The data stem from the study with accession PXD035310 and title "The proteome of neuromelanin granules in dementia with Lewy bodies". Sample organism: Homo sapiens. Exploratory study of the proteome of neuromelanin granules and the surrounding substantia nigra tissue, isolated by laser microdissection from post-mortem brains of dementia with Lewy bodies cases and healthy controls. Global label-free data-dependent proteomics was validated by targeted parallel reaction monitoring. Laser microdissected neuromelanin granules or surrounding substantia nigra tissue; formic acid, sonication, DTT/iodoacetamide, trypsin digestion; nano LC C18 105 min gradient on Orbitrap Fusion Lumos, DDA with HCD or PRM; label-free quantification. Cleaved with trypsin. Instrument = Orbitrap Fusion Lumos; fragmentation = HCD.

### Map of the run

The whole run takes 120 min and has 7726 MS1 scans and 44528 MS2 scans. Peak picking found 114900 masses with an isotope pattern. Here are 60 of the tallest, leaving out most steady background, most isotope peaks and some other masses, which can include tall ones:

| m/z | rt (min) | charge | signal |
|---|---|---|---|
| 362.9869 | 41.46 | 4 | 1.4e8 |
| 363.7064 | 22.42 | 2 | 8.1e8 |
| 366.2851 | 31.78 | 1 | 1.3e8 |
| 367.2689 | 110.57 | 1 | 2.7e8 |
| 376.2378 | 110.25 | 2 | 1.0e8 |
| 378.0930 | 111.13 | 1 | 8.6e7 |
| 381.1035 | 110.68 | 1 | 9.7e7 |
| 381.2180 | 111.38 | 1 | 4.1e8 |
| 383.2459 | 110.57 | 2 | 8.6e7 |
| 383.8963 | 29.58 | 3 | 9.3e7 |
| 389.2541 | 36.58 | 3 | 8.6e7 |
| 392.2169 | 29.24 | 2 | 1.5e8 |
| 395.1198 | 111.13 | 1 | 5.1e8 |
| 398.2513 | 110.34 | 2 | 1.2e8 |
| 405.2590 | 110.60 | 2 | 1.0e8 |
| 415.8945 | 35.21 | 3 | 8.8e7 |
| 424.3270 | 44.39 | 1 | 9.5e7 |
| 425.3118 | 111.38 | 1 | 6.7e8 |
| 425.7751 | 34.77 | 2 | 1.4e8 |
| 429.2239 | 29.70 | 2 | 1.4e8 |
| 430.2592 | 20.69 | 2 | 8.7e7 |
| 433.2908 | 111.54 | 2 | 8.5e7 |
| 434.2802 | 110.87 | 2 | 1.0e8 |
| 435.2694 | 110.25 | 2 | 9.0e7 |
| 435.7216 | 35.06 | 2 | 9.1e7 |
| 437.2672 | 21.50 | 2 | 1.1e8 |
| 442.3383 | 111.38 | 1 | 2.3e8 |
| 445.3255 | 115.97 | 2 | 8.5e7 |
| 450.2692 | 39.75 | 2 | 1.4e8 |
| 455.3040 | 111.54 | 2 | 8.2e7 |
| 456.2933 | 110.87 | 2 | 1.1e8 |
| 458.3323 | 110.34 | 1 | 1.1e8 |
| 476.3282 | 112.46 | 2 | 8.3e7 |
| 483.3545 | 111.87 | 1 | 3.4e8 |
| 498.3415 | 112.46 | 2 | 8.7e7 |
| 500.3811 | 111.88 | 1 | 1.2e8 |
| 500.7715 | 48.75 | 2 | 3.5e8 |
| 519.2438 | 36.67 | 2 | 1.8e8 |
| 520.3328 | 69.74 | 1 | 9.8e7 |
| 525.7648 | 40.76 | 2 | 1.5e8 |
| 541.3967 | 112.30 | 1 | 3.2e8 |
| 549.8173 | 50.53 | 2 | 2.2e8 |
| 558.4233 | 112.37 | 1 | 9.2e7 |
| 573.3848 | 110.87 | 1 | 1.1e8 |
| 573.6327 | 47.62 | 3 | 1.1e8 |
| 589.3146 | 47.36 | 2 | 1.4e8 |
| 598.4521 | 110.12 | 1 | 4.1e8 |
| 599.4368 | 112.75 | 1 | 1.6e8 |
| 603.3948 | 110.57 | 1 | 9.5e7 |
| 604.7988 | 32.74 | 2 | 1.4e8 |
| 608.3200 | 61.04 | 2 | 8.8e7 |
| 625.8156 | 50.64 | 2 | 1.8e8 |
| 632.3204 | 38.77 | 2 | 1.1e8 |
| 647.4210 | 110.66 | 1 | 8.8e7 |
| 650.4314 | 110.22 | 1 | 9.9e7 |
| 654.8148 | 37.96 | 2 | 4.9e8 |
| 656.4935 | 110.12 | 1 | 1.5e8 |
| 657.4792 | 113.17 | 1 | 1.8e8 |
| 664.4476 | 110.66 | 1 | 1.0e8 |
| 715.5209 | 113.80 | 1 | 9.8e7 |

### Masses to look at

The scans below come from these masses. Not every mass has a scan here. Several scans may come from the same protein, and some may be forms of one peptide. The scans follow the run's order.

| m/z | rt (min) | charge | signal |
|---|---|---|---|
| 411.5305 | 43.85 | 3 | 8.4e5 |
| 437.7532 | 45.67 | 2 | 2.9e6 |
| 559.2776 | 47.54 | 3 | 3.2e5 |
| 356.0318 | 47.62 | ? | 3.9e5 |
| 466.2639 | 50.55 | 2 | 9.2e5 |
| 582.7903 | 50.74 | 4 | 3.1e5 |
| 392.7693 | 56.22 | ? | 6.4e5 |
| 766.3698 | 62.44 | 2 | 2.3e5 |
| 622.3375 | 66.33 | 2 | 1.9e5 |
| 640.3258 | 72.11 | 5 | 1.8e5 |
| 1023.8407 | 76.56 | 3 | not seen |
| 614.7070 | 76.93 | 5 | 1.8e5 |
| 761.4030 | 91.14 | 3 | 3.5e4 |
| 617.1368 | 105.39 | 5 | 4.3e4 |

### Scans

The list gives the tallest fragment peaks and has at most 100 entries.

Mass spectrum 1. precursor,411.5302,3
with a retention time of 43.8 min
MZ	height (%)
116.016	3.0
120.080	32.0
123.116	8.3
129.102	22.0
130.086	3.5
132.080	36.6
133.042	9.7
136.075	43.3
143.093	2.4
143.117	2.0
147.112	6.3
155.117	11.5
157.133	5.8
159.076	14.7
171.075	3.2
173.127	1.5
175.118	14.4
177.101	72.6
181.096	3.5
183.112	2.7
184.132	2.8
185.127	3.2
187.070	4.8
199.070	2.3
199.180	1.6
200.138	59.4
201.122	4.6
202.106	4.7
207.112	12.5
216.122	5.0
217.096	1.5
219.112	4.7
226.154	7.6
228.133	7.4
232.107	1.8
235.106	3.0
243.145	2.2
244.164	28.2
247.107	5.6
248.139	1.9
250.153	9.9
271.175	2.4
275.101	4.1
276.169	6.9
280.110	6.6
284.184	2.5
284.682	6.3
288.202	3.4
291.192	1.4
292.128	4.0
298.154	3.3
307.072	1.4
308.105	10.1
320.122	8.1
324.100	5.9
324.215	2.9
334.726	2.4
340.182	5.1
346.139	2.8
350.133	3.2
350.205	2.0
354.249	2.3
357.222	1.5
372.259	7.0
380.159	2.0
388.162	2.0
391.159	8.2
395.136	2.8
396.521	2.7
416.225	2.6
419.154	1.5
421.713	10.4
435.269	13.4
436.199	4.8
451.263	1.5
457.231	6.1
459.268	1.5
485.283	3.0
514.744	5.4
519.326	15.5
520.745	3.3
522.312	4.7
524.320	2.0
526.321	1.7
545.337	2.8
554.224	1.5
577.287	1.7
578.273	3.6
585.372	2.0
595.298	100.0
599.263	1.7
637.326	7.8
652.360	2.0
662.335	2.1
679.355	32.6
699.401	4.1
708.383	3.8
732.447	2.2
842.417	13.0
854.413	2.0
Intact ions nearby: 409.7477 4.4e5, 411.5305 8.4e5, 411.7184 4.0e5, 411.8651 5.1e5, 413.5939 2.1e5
Ion assignments: {"147.112": "y(1)", "244.164": "y(2)", "372.259": "y(3)", "519.326": "y(4)", "679.355": "y(5)", "340.182": "y(5)²⁺", "842.417": "y(6)", "421.713": "y(6)²⁺", "457.231": "y(7)²⁺", "514.744": "y(8)²⁺", "320.122": "b(2)", "391.159": "b(3)", "554.224": "b(4)", "129.102": "y(1)-H2O", "130.086": "y(1)-NH3", "226.154": "y(2)-H2O", "354.249": "y(3)-H2O", "662.335": "y(5)-NH3", "177.101": "a(1)", "292.128": "a(2)", "350.133": "internal DAY", "395.136": "internal AYC(+57.02)", "436.199": "internal C(+57.02)FK", "599.263": "internal YC(+57.02)FK", "120.080": "immonium F", "133.042": "immonium C(cam)", "136.075": "immonium Y"}
Peptide: (+57.02)-FDAYC(+57.02)FKPK - strong, 85%
Source protein: Versican core protein (VCAN, P13611)

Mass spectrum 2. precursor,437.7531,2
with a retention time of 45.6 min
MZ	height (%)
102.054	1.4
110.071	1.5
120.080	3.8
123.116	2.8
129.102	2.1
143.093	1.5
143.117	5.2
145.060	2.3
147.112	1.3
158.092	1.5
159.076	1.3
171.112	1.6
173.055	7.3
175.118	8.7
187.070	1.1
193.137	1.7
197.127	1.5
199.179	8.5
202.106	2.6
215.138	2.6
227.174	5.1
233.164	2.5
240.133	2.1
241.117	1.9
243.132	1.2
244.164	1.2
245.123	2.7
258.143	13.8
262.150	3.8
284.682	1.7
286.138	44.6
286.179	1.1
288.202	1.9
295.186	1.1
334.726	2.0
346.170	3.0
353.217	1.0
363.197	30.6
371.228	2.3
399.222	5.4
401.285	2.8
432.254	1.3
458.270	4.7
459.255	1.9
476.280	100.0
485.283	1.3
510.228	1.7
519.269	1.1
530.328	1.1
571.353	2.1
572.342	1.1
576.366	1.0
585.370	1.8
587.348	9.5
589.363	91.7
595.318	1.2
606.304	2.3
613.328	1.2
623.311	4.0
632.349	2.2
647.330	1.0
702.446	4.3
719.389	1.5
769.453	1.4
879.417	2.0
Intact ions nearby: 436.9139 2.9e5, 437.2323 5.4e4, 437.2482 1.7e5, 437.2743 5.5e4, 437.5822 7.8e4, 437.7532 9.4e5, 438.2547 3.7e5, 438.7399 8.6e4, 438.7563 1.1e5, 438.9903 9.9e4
Ion assignments: {"175.118": "y(1)", "262.150": "y(2)", "363.197": "y(3)", "476.280": "y(4)", "589.363": "y(5)", "295.186": "y(5)²⁺", "702.446": "y(6)", "173.055": "b(2)", "286.138": "b(3)", "399.222": "b(4)", "158.092": "y(1)-NH3", "245.123": "y(2)-NH3", "346.170": "y(3)-NH3", "458.270": "y(4)-H2O", "459.255": "y(4)-NH3", "571.353": "y(5)-H2O", "572.342": "y(5)-NH3", "286.179": "y(5)-H2O²⁺", "145.060": "a(2)", "258.143": "a(3)", "371.228": "a(4)", "143.117": "internal GL-CO", "171.112": "internal GL", "197.127": "internal LT-H2O", "199.179": "internal LI-CO", "215.138": "internal LT", "227.174": "internal LI"}
Peptide: DGLILTSR - very strong, 99%
Source protein: Parkinson disease protein 7 (PARK7, Q99497)

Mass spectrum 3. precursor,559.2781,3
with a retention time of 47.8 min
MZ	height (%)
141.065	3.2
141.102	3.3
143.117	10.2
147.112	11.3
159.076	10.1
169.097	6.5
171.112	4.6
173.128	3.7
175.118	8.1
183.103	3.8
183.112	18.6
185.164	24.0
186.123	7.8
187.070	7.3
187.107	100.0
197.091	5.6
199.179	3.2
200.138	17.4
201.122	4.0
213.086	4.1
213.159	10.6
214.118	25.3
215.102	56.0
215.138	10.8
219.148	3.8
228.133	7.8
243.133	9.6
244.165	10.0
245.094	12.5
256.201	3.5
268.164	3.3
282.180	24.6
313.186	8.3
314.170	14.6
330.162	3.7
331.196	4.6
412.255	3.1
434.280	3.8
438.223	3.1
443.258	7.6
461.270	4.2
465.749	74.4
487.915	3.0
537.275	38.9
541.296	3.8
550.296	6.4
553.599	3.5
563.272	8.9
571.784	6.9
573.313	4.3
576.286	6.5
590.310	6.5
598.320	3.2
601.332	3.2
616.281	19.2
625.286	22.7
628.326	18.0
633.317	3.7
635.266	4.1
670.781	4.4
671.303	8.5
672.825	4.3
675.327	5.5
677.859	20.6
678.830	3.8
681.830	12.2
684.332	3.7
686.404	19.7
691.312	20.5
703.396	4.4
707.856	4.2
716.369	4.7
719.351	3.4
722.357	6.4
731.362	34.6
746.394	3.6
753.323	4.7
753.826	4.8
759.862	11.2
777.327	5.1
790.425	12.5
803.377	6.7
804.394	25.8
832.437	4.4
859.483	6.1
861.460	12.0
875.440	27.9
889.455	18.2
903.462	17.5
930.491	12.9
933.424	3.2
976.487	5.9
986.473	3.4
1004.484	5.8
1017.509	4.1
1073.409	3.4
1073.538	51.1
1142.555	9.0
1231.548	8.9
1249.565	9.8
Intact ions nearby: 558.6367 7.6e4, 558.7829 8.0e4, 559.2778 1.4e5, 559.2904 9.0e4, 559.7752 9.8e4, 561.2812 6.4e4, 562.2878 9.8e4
Ion assignments: {"147.112": "y(1)", "461.270": "y(4)", "590.310": "y(5)", "703.396": "y(6)", "790.425": "y(7)", "861.460": "y(8)", "976.487": "y(9)", "1249.565": "y(11)", "625.286": "y(11)²⁺", "681.830": "y(12)²⁺", "731.362": "y(13)²⁺", "215.102": "b(2)", "314.170": "b(3)", "443.258": "y(4)-H2O", "1231.548": "y(11)-H2O", "616.281": "y(11)-H2O²⁺", "672.825": "y(12)-H2O²⁺", "722.357": "y(13)-H2O²⁺", "197.091": "b(2)-H2O", "187.107": "a(2)", "553.599": "parent-NH3³⁺", "330.162": "internal SLE"}
Peptide: DVVIC(+57.02)P(+15.99)DASLEDAKK - weak, 50%
Source protein: Parkinson disease protein 7 (PARK7, Q99497), if the peptide is right

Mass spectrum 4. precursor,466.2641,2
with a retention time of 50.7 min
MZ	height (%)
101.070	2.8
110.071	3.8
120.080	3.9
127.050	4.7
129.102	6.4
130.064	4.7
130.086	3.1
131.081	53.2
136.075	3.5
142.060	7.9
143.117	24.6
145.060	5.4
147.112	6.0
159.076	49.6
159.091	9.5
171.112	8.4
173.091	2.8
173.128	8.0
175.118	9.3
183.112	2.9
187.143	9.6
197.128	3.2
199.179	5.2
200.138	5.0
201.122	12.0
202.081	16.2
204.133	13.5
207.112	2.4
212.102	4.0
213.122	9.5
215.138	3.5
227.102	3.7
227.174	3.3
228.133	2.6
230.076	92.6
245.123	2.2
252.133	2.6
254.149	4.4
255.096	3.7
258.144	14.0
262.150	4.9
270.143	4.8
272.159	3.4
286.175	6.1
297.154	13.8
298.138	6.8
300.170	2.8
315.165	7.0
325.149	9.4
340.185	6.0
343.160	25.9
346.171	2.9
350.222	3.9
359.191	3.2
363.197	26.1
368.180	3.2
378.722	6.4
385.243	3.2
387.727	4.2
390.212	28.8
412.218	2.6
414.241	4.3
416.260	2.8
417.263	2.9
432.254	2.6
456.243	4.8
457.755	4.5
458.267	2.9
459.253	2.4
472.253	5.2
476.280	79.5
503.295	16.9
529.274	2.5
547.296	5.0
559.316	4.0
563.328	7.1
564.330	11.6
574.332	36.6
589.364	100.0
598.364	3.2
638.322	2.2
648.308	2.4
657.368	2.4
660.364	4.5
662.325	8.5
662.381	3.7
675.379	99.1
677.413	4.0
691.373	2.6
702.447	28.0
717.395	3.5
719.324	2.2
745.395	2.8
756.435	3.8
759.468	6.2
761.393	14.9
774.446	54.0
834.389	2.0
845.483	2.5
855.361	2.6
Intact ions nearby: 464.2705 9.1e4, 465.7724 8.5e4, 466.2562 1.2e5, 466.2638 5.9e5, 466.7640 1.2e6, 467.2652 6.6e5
Against scan 2, this peptide measures about 57.02 Da heavier. The peaks in common include scan 2's y(1), y(2), y(3), y(4), y(5) and y(6). Shifted by that mass: scan 2's b(2) to 230.076, b(3) to 343.160, b(4) to 456.243.
Ion assignments: {"175.118": "y(1)", "262.150": "y(2)", "363.197": "y(3)", "476.280": "y(4)", "589.364": "y(5)", "702.447": "y(6)", "759.468": "y(7)", "230.076": "b(2)", "343.160": "b(3)", "456.243": "b(4)", "245.123": "y(2)-NH3", "346.171": "y(3)-NH3", "458.267": "y(4)-H2O", "459.253": "y(4)-NH3", "325.149": "b(3)-H2O", "145.060": "a(1)", "202.081": "a(2)", "315.165": "a(3)"}
Peptide: (+57.02)-DGLILTSR - moderate, 75%; else D(+57.02)GLILTSR - very weak, 15%
The site of the modification is ambiguous.
Source protein: Parkinson disease protein 7 (PARK7, Q99497)

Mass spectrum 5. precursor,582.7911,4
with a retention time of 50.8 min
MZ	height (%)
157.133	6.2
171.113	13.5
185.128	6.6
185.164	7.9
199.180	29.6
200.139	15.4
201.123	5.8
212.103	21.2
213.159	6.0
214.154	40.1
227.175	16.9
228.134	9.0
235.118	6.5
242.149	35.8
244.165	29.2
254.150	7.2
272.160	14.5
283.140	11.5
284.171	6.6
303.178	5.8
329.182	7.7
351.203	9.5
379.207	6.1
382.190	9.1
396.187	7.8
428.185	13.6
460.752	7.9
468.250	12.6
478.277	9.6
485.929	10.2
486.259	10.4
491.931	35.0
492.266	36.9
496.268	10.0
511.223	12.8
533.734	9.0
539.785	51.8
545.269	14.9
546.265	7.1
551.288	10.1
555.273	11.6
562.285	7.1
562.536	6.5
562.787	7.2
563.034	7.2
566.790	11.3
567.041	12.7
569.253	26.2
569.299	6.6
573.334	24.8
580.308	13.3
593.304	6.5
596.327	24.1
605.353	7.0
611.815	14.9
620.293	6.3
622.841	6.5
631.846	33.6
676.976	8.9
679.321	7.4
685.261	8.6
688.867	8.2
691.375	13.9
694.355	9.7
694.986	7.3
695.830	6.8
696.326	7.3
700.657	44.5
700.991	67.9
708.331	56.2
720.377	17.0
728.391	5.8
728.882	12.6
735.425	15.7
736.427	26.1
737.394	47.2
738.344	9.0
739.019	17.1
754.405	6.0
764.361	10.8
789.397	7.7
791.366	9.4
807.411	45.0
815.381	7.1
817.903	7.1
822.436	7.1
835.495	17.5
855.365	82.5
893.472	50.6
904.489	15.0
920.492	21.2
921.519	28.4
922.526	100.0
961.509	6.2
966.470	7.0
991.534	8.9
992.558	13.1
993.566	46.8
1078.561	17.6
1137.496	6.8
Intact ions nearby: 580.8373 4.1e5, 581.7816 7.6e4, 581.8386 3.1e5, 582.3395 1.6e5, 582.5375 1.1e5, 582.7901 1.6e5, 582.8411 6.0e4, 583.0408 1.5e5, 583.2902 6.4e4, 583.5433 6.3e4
Ion assignments: {"284.171": "y(2)", "492.266": "y(4)", "605.353": "y(5)", "303.178": "y(5)²⁺", "720.377": "y(6)", "807.411": "y(7)", "920.492": "y(8)", "460.752": "y(8)²⁺", "991.534": "y(9)", "496.268": "y(9)²⁺", "1078.561": "y(10)", "539.785": "y(10)²⁺", "596.327": "y(11)²⁺", "631.846": "y(12)²⁺", "688.867": "y(13)²⁺", "737.394": "y(14)²⁺", "491.931": "y(14)³⁺", "171.113": "b(2)", "242.149": "b(3)", "379.207": "b(4)", "478.277": "b(5)", "593.304": "b(6)", "708.331": "b(7)", "855.365": "b(8)", "428.185": "b(8)²⁺", "533.734": "b(10)²⁺", "1137.496": "b(11)", "569.253": "b(11)²⁺", "789.397": "y(7)-H2O", "622.841": "y(12)-H2O²⁺", "728.391": "y(14)-H2O²⁺", "728.882": "y(14)-NH3²⁺", "966.470": "y(18)-H2O²⁺", "791.366": "b(8)-CH4SO", "695.830": "b(14)-H2O²⁺", "214.154": "a(3)", "566.790": "parent-CH4SO⁴⁺", "157.133": "internal AL-CO", "185.128": "internal AL", "201.123": "internal LS", "212.103": "internal PN", "254.150": "internal ALS-H2O", "272.160": "internal ALS", "283.140": "internal PNA", "567.041": "parent-CH4SO⁴⁺+i", "696.326": "b(14)-H2O²⁺+i"}
Peptide: AVAHVDDM(+15.99)PNALSALSDLHAHK - very strong, 99%
Source protein: Hemoglobin subunit alpha (HBA1, P69905) (or a close relative)

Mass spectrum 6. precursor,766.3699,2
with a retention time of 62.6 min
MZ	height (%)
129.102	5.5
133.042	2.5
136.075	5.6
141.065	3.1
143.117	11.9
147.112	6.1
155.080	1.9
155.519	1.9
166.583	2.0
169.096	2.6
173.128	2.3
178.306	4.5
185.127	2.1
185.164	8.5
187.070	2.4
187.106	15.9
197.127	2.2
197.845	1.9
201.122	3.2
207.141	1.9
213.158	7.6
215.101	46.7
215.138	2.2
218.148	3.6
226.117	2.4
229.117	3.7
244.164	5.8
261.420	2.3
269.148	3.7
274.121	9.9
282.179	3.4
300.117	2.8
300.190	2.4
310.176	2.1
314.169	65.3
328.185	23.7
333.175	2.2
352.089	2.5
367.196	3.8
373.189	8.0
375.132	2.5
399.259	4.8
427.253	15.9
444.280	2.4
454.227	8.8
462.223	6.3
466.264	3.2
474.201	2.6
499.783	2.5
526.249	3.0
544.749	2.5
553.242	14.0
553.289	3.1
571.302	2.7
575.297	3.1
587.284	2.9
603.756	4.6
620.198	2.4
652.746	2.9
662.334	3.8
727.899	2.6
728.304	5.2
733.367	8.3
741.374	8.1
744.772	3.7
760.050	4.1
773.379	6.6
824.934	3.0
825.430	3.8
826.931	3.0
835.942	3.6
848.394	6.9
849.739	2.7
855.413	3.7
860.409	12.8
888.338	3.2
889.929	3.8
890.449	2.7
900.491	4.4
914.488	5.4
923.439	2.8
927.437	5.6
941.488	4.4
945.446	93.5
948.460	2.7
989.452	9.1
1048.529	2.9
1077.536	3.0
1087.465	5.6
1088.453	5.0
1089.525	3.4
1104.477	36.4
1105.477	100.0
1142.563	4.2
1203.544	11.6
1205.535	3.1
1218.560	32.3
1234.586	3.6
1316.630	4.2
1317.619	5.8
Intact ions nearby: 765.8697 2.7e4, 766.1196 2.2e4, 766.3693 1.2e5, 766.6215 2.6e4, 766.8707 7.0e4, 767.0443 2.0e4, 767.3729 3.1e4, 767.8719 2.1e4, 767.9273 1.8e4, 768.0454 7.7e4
Ion assignments: {"147.112": "y(1)", "218.148": "y(2)", "333.175": "y(3)", "575.297": "y(5)", "662.334": "y(6)", "733.367": "y(7)", "848.394": "y(8)", "945.446": "y(9)", "1105.477": "y(10)", "553.242": "y(10)²⁺", "1218.560": "y(11)", "1317.619": "y(12)", "215.101": "b(2)", "314.169": "b(3)", "427.253": "b(4)", "587.284": "b(5)", "129.102": "y(1)-H2O", "201.122": "y(2)-NH3", "927.437": "y(9)-H2O", "1087.465": "y(10)-H2O", "1088.453": "y(10)-NH3", "187.106": "a(2)", "399.259": "a(4)", "185.164": "internal VI-CO", "187.070": "internal DA", "213.158": "internal VI", "274.121": "internal IC(+57.02)", "373.189": "internal VIC(+57.02)", "133.042": "immonium C(cam)"}
Peptide: DVVIC(+57.02)PDASLEDAK - very strong, 99%
Source protein: Parkinson disease protein 7 (PARK7, Q99497)
Likely interfering peptide: VDLVDESGYVSGYK [z=2] - y(2) 310.176, b(3) 328.185, y(3) 367.196, y(4) 454.227, y(7) 773.379, y(8) 860.409, y(9) 989.452, y(10) 1104.477, y(11) 1203.544, y(12) 1316.630

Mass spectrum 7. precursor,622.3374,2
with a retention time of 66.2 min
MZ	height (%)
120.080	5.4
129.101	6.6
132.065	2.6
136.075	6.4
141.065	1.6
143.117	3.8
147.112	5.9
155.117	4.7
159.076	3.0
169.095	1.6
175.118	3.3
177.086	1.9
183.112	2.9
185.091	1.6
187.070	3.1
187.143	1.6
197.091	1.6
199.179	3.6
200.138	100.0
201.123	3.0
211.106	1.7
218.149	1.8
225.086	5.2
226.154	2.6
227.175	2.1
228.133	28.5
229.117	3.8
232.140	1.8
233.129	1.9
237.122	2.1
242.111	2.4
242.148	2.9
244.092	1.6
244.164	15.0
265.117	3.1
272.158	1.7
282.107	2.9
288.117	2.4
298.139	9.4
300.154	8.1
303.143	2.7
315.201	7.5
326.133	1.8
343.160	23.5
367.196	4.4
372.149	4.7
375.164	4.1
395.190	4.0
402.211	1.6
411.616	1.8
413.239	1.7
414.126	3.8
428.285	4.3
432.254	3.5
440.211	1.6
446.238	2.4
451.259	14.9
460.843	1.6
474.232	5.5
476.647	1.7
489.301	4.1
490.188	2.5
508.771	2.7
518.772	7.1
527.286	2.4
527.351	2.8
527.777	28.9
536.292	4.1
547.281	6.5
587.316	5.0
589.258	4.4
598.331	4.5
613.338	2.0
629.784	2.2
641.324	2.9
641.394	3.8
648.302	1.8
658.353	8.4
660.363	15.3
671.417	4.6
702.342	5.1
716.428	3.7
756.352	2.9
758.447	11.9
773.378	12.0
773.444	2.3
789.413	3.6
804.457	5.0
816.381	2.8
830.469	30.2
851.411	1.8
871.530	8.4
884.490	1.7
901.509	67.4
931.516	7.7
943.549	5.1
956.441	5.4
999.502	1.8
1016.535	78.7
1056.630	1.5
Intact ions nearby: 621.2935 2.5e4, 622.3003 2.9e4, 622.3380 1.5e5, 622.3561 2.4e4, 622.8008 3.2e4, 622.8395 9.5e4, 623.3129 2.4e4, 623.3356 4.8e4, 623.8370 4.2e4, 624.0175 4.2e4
Ion assignments: {"147.112": "y(1)", "244.164": "y(2)", "315.201": "y(3)", "428.285": "y(4)", "527.351": "y(5)", "641.394": "y(6)", "804.457": "y(7)", "901.509": "y(8)", "451.259": "y(8)²⁺", "1016.535": "y(9)", "508.771": "y(9)²⁺", "228.133": "b(2)", "343.160": "b(3)", "440.211": "b(4)", "816.381": "b(7)", "129.101": "y(1)-H2O", "226.154": "y(2)-H2O", "884.490": "y(8)-NH3", "999.502": "y(9)-NH3", "200.138": "a(2)", "169.095": "internal AP", "201.123": "internal LD-CO", "229.117": "internal LD", "375.164": "internal PYN", "474.232": "internal PYNV", "490.188": "internal DPYN", "587.316": "internal PYNVL", "658.353": "internal PYNVLA", "136.075": "immonium Y"}
Peptide: (+57.02)-GLDPYNVLAPK - weak, 55%
Source protein: Cytochrome c oxidase subunit 5B, mitochondrial (COX5B, P10606), if the peptide is right

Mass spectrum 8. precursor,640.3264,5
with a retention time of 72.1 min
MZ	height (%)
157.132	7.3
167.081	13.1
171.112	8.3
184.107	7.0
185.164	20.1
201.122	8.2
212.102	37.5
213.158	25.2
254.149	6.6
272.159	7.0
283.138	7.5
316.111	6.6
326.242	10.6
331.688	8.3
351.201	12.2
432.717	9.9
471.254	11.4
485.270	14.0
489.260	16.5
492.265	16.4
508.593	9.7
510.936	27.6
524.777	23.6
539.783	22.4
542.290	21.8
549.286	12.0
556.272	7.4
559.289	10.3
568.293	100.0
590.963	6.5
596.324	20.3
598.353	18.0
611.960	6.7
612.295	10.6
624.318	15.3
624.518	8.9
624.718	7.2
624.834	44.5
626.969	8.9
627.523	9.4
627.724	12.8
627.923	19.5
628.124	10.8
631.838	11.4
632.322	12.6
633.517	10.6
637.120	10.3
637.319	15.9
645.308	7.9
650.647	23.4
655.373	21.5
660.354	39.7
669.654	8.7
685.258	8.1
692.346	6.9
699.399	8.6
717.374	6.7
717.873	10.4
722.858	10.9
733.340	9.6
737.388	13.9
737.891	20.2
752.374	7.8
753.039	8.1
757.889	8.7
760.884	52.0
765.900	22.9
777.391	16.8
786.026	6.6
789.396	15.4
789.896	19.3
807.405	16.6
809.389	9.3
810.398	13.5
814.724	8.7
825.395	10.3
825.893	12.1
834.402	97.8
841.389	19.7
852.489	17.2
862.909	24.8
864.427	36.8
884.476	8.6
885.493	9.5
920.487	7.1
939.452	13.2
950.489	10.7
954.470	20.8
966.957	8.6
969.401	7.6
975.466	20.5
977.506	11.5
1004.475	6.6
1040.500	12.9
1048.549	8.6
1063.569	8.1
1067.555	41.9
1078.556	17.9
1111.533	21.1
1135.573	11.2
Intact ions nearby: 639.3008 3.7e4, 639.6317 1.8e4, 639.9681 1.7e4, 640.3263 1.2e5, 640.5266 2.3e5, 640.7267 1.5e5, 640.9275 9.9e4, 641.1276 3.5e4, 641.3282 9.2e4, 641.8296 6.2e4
Ion assignments: {"549.286": "y(4)", "331.688": "y(5)²⁺", "777.391": "y(6)", "864.427": "y(7)", "432.717": "y(7)²⁺", "977.506": "y(8)", "489.260": "y(8)²⁺", "1048.549": "y(9)", "524.777": "y(9)²⁺", "1135.573": "y(10)", "568.293": "y(10)²⁺", "624.834": "y(11)²⁺", "660.354": "y(12)²⁺", "717.374": "y(13)²⁺", "765.900": "y(14)²⁺", "510.936": "y(14)³⁺", "669.654": "y(18)³⁺", "485.270": "b(5)", "598.353": "b(6)", "699.399": "b(7)", "884.476": "b(9)", "596.324": "b(12)²⁺", "760.884": "b(15)²⁺", "834.402": "b(16)²⁺", "626.969": "b(18)³⁺", "975.466": "b(19)²⁺", "650.647": "b(19)³⁺", "559.289": "y(10)-H2O²⁺", "752.374": "b(15)-NH3²⁺", "825.395": "b(16)-H2O²⁺", "825.893": "b(16)-NH3²⁺", "966.957": "b(19)-NH3²⁺", "627.523": "parent-CH4SO⁵⁺", "171.112": "internal VA", "184.107": "internal PN-CO", "201.122": "internal LS", "212.102": "internal PN", "254.149": "internal ALS-H2O", "272.159": "internal ALS", "283.138": "internal PNA", "627.724": "parent-CH4SO⁵⁺+i", "627.923": "parent-CH4SO⁵⁺+2i", "628.124": "parent-CH4SO⁵⁺+3i", "717.873": "y(13)²⁺+i"}
Peptide: KVADALTNAVAHVDDM(+15.99)PNALSALSDLHAH(+57.02)K - very weak, 35%; else KVADALTNAVAHVDDM(+15.99)PNALSALSDLH(+57.02)AHK - very weak, 30%; else KVADALTNAVAHVDDM(+15.99)PNALSALSD(+57.02)LHAHK - very weak, 5%
The site of the modification is ambiguous.
Source protein: Hemoglobin subunit alpha (HBA1, P69905) (or a close relative), if the peptide is right

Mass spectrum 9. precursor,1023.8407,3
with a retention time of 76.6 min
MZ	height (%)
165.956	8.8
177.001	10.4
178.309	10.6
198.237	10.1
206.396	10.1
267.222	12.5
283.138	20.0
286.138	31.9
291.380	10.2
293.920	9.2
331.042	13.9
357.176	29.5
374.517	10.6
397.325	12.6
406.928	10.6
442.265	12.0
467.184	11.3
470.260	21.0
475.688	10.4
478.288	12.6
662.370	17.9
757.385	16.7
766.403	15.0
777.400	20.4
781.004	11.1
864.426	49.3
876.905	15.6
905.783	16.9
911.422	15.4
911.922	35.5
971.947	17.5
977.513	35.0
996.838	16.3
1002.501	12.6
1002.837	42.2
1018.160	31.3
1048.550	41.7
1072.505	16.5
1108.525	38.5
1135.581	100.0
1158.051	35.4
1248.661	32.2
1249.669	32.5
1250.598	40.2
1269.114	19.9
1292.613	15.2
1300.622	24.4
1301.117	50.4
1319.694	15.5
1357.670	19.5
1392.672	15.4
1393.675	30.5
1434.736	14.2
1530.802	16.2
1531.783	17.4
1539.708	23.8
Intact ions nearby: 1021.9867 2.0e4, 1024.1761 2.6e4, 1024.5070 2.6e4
Ion assignments: {"662.370": "y(5)", "777.400": "y(6)", "864.426": "y(7)", "977.513": "y(8)", "1048.550": "y(9)", "1135.581": "y(10)", "1248.661": "y(11)", "1319.694": "y(12)", "1530.802": "y(14)", "1072.505": "y(19)²⁺", "1300.622": "y(24)²⁺", "286.138": "b(3)", "357.176": "b(4)", "470.260": "b(5)", "1392.672": "b(14)", "1539.708": "b(15)", "911.422": "b(18)²⁺", "1393.675": "b(27)²⁺", "757.385": "y(14)-NH3²⁺", "442.265": "a(5)", "1002.501": "parent-CH4SO³⁺", "1018.160": "parent-NH3³⁺", "283.138": "internal PNA", "467.184": "internal HVDD", "1002.837": "parent-CH4SO³⁺+i", "1249.669": "y(11)+i", "1301.117": "y(24)²⁺+i"}
Peptide: VADALTNAVAHVDDM(+15.99)PNALSALSDLH(+57.02)AHK - weak, 40%; else VADALTNAVAHVDDM(+15.99)PNALSALSDLHAH(+57.02)K - very weak, 35%
The site of the modification is ambiguous.
Source protein: Hemoglobin subunit alpha (HBA1, P69905) (or a close relative), if the peptide is right

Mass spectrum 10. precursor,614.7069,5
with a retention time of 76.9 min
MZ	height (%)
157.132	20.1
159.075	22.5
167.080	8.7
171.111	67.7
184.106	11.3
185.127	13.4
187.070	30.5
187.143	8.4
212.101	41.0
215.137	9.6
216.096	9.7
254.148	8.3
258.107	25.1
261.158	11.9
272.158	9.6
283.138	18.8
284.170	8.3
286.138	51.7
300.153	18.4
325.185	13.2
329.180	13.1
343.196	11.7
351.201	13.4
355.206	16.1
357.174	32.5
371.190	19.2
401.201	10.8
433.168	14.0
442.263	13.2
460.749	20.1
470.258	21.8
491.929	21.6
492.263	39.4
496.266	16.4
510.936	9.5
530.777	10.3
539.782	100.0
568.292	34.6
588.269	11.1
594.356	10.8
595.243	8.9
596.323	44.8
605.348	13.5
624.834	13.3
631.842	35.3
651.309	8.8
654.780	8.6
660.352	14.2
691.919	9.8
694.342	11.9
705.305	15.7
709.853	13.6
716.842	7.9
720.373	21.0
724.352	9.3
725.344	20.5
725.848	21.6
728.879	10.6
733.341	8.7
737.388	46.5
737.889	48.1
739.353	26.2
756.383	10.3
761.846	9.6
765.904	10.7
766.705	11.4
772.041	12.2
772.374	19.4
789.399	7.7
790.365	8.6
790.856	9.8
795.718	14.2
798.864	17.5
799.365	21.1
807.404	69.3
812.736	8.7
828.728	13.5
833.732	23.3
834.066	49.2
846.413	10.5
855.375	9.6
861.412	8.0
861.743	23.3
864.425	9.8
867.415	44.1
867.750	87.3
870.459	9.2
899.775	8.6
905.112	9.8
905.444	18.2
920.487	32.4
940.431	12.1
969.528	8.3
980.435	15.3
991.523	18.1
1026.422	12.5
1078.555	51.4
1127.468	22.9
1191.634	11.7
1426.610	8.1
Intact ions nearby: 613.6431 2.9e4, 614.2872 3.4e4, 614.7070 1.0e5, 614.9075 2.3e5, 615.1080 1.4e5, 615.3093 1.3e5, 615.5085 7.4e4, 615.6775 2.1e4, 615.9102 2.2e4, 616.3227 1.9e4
Ion assignments: {"284.170": "y(2)", "355.206": "y(3)", "492.263": "y(4)", "605.348": "y(5)", "720.373": "y(6)", "807.404": "y(7)", "920.487": "y(8)", "460.749": "y(8)²⁺", "991.523": "y(9)", "496.266": "y(9)²⁺", "1078.555": "y(10)", "539.782": "y(10)²⁺", "1191.634": "y(11)", "596.323": "y(11)²⁺", "631.842": "y(12)²⁺", "737.388": "y(14)²⁺", "491.929": "y(14)³⁺", "772.041": "y(21)³⁺", "795.718": "y(22)³⁺", "833.732": "y(23)³⁺", "867.415": "y(24)³⁺", "905.112": "y(25)³⁺", "171.111": "b(2)", "286.138": "b(3)", "357.174": "b(4)", "470.258": "b(5)", "756.383": "b(8)", "725.344": "b(14)²⁺", "798.864": "b(15)²⁺", "789.399": "y(7)-H2O", "530.777": "y(10)-H2O²⁺", "728.879": "y(14)-NH3²⁺", "739.353": "b(8)-NH3", "329.180": "a(4)", "442.263": "a(5)", "157.132": "internal AL-CO", "159.075": "internal SA", "184.106": "internal PN-CO", "185.127": "internal AL", "187.070": "internal AD", "187.143": "internal LT-CO", "212.101": "internal PN", "215.137": "internal LT", "216.096": "internal TN", "254.148": "internal ALS-H2O", "258.107": "internal ADA", "272.158": "internal ALS", "283.138": "internal PNA", "300.153": "internal DAL", "343.196": "internal ALSA", "371.190": "internal ADAL", "401.201": "internal DALT", "725.848": "b(14)²⁺+i", "737.889": "y(14)²⁺+i", "772.374": "y(21)³⁺+i", "799.365": "b(15)²⁺+i", "834.066": "y(23)³⁺+i", "867.750": "y(24)³⁺+i", "905.444": "y(25)³⁺+i"}
Peptide: VADALTNAVAH(+57.02)VDDM(+15.99)PNALSALSDLHAHK - weak, 45%; else VADALTNAVAHVD(+57.02)DM(+15.99)PNALSALSDLHAHK - very weak, 10%; else VADALTNAVAHVDD(+57.02)M(+15.99)PNALSALSDLHAHK - very weak, 10%
The site of the modification is ambiguous.
Source protein: Hemoglobin subunit alpha (HBA1, P69905) (or a close relative), if the peptide is right

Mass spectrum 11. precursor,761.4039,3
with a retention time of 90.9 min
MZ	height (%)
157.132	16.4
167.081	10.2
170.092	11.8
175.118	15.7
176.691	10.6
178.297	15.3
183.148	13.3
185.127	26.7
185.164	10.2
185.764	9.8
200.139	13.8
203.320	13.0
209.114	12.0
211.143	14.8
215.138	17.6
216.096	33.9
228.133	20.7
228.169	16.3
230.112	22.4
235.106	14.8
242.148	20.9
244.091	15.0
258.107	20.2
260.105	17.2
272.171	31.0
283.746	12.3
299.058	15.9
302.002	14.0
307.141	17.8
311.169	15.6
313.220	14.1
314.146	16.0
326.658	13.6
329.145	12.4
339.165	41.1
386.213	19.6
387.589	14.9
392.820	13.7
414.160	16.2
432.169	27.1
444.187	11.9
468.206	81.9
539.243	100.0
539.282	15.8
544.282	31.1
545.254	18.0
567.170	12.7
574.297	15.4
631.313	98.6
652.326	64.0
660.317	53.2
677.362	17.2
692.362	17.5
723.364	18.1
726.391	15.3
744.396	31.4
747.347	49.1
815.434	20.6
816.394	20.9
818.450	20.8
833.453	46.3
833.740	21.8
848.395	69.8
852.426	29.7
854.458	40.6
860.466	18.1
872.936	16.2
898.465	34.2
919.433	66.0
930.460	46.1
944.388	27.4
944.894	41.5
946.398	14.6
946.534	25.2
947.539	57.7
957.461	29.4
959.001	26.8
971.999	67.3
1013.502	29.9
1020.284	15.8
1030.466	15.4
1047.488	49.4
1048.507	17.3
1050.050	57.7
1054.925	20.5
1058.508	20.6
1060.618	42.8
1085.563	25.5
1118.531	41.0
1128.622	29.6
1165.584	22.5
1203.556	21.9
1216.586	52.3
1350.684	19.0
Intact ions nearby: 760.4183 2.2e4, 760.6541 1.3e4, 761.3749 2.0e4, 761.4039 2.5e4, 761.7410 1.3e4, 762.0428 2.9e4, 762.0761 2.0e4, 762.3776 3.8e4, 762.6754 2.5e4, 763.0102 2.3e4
Ion assignments: {"175.118": "y(1)", "272.171": "y(2)", "386.213": "y(3)", "544.282": "y(5)", "631.313": "y(6)", "744.396": "y(7)", "815.434": "y(8)", "930.460": "y(9)", "1058.508": "y(10)", "1216.586": "y(12)", "216.096": "b(2)", "432.169": "b(4)", "545.254": "b(5)", "854.458": "b(8)", "726.391": "y(7)-H2O", "860.466": "y(17)-H2O²⁺", "414.160": "b(4)-H2O"}
Peptide: NTSEIPLVLVGTQDAISSANPR - very strong, 99%
Source protein: Arf-GAP with GTPase, ANK repeat and PH domain-containing protein 1 (AGAP1, Q9UPQ3)

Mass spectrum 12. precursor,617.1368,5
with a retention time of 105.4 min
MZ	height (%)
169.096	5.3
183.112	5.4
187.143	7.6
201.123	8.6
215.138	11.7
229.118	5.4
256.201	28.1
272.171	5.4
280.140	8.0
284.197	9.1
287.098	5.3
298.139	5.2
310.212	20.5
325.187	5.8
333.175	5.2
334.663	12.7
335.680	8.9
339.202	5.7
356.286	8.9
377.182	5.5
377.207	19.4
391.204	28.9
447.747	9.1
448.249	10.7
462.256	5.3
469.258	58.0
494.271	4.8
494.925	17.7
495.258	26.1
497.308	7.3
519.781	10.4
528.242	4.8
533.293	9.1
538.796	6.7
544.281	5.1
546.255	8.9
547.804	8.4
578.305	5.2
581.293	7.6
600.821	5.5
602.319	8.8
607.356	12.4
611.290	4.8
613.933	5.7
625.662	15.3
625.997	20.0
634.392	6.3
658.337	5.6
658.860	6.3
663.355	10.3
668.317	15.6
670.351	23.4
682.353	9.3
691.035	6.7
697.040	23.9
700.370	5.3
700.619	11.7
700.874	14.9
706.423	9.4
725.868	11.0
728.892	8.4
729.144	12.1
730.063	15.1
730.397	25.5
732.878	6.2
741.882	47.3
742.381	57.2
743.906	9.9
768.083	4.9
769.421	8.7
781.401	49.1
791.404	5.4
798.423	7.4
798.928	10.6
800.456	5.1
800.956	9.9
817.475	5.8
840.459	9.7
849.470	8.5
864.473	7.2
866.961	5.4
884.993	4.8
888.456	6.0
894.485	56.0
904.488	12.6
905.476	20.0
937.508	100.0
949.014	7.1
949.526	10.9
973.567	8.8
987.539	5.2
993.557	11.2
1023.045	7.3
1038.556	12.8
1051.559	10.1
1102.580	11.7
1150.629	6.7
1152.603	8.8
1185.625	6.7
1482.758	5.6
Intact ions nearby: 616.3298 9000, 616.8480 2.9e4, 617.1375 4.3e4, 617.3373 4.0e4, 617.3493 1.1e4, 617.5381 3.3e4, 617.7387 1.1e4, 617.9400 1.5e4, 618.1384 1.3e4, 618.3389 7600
Ion assignments: {"462.256": "y(4)", "533.293": "y(5)", "670.351": "y(6)", "335.680": "y(6)²⁺", "769.421": "y(7)", "840.459": "y(8)", "937.508": "y(9)", "469.258": "y(9)²⁺", "1038.556": "y(10)", "519.781": "y(10)²⁺", "1185.625": "y(11)", "1482.758": "y(14)", "741.882": "y(14)²⁺", "494.925": "y(14)³⁺", "798.423": "y(15)²⁺", "866.961": "y(16)²⁺", "578.305": "y(16)³⁺", "625.662": "y(18)³⁺", "663.355": "y(19)³⁺", "697.040": "y(20)³⁺", "730.063": "y(21)³⁺", "904.488": "y(25)³⁺", "284.197": "b(2)", "668.317": "b(5)", "334.663": "b(5)²⁺", "781.401": "b(6)", "391.204": "b(6)²⁺", "894.485": "b(7)", "447.747": "b(7)²⁺", "993.557": "b(8)", "547.804": "b(9)²⁺", "743.906": "b(13)²⁺", "800.456": "b(14)²⁺", "949.014": "b(17)²⁺", "732.878": "y(14)-H2O²⁺", "538.796": "b(9)-H2O²⁺", "256.201": "a(2)", "169.096": "internal PA", "183.112": "internal LS-H2O", "187.143": "internal TL-CO", "201.123": "internal LS", "215.138": "internal TL", "229.118": "internal LD", "280.140": "internal AAH", "298.139": "internal PAE", "546.255": "internal PAEFT", "495.258": "y(14)³⁺+i", "625.997": "y(18)³⁺+i", "730.397": "y(21)³⁺+i", "742.381": "y(14)²⁺+i", "798.928": "y(15)²⁺+i", "800.956": "b(14)²⁺+i"}
Peptide: (+57.02)-LLSHC(+57.02)LLVTLAAHLPAEFTPAVHASLDK - moderate, 70%
Source protein: Hemoglobin subunit alpha (HBA1, P69905) (or a close relative), if the peptide is right

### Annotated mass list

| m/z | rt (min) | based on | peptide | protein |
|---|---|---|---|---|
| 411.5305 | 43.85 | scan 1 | (+57.02)-FDAYC(+57.02)FKPK | VCAN |
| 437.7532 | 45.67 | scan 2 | DGLILTSR | PARK7 |
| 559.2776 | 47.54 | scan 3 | DVVIC(+57.02)P(+15.99)DASLEDAKK (uncertain) | PARK7, if the peptide is right |
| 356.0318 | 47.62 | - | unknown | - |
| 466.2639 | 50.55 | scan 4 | (+57.02)-DGLILTSR (site uncertain) | PARK7 |
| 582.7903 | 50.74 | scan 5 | AVAHVDDM(+15.99)PNALSALSDLHAHK | HBA1 (or a close relative) |
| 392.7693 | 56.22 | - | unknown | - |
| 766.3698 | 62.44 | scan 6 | DVVIC(+57.02)PDASLEDAK | PARK7 |
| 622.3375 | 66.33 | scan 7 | (+57.02)-GLDPYNVLAPK (uncertain) | COX5B, if the peptide is right |
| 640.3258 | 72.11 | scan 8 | KVADALTNAVAHVDDM(+15.99)PNALSALSDLHAH(+57.02)K (only a guess) | HBA1 (or a close relative), if the peptide is right |
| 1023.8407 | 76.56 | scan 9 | VADALTNAVAHVDDM(+15.99)PNALSALSDLH(+57.02)AHK (only a guess) | HBA1 (or a close relative), if the peptide is right |
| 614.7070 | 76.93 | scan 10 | VADALTNAVAH(+57.02)VDDM(+15.99)PNALSALSDLHAHK (only a guess) | HBA1 (or a close relative), if the peptide is right |
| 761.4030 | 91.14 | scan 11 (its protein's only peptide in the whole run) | NTSEIPLVLVGTQDAISSANPR | AGAP1 (rests on one peptide) |
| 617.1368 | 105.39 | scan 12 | (+57.02)-LLSHC(+57.02)LLVTLAAHLPAEFTPAVHASLDK (uncertain) | HBA1 (or a close relative), if the peptide is right |

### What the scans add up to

- Scans 2, 4 and 6: 2 peptides of Parkinson disease protein 7 (PARK7, Q99497). These scans cover residues 49-62 and 149-156 of its 189 residues. Scan 3 may belong here too.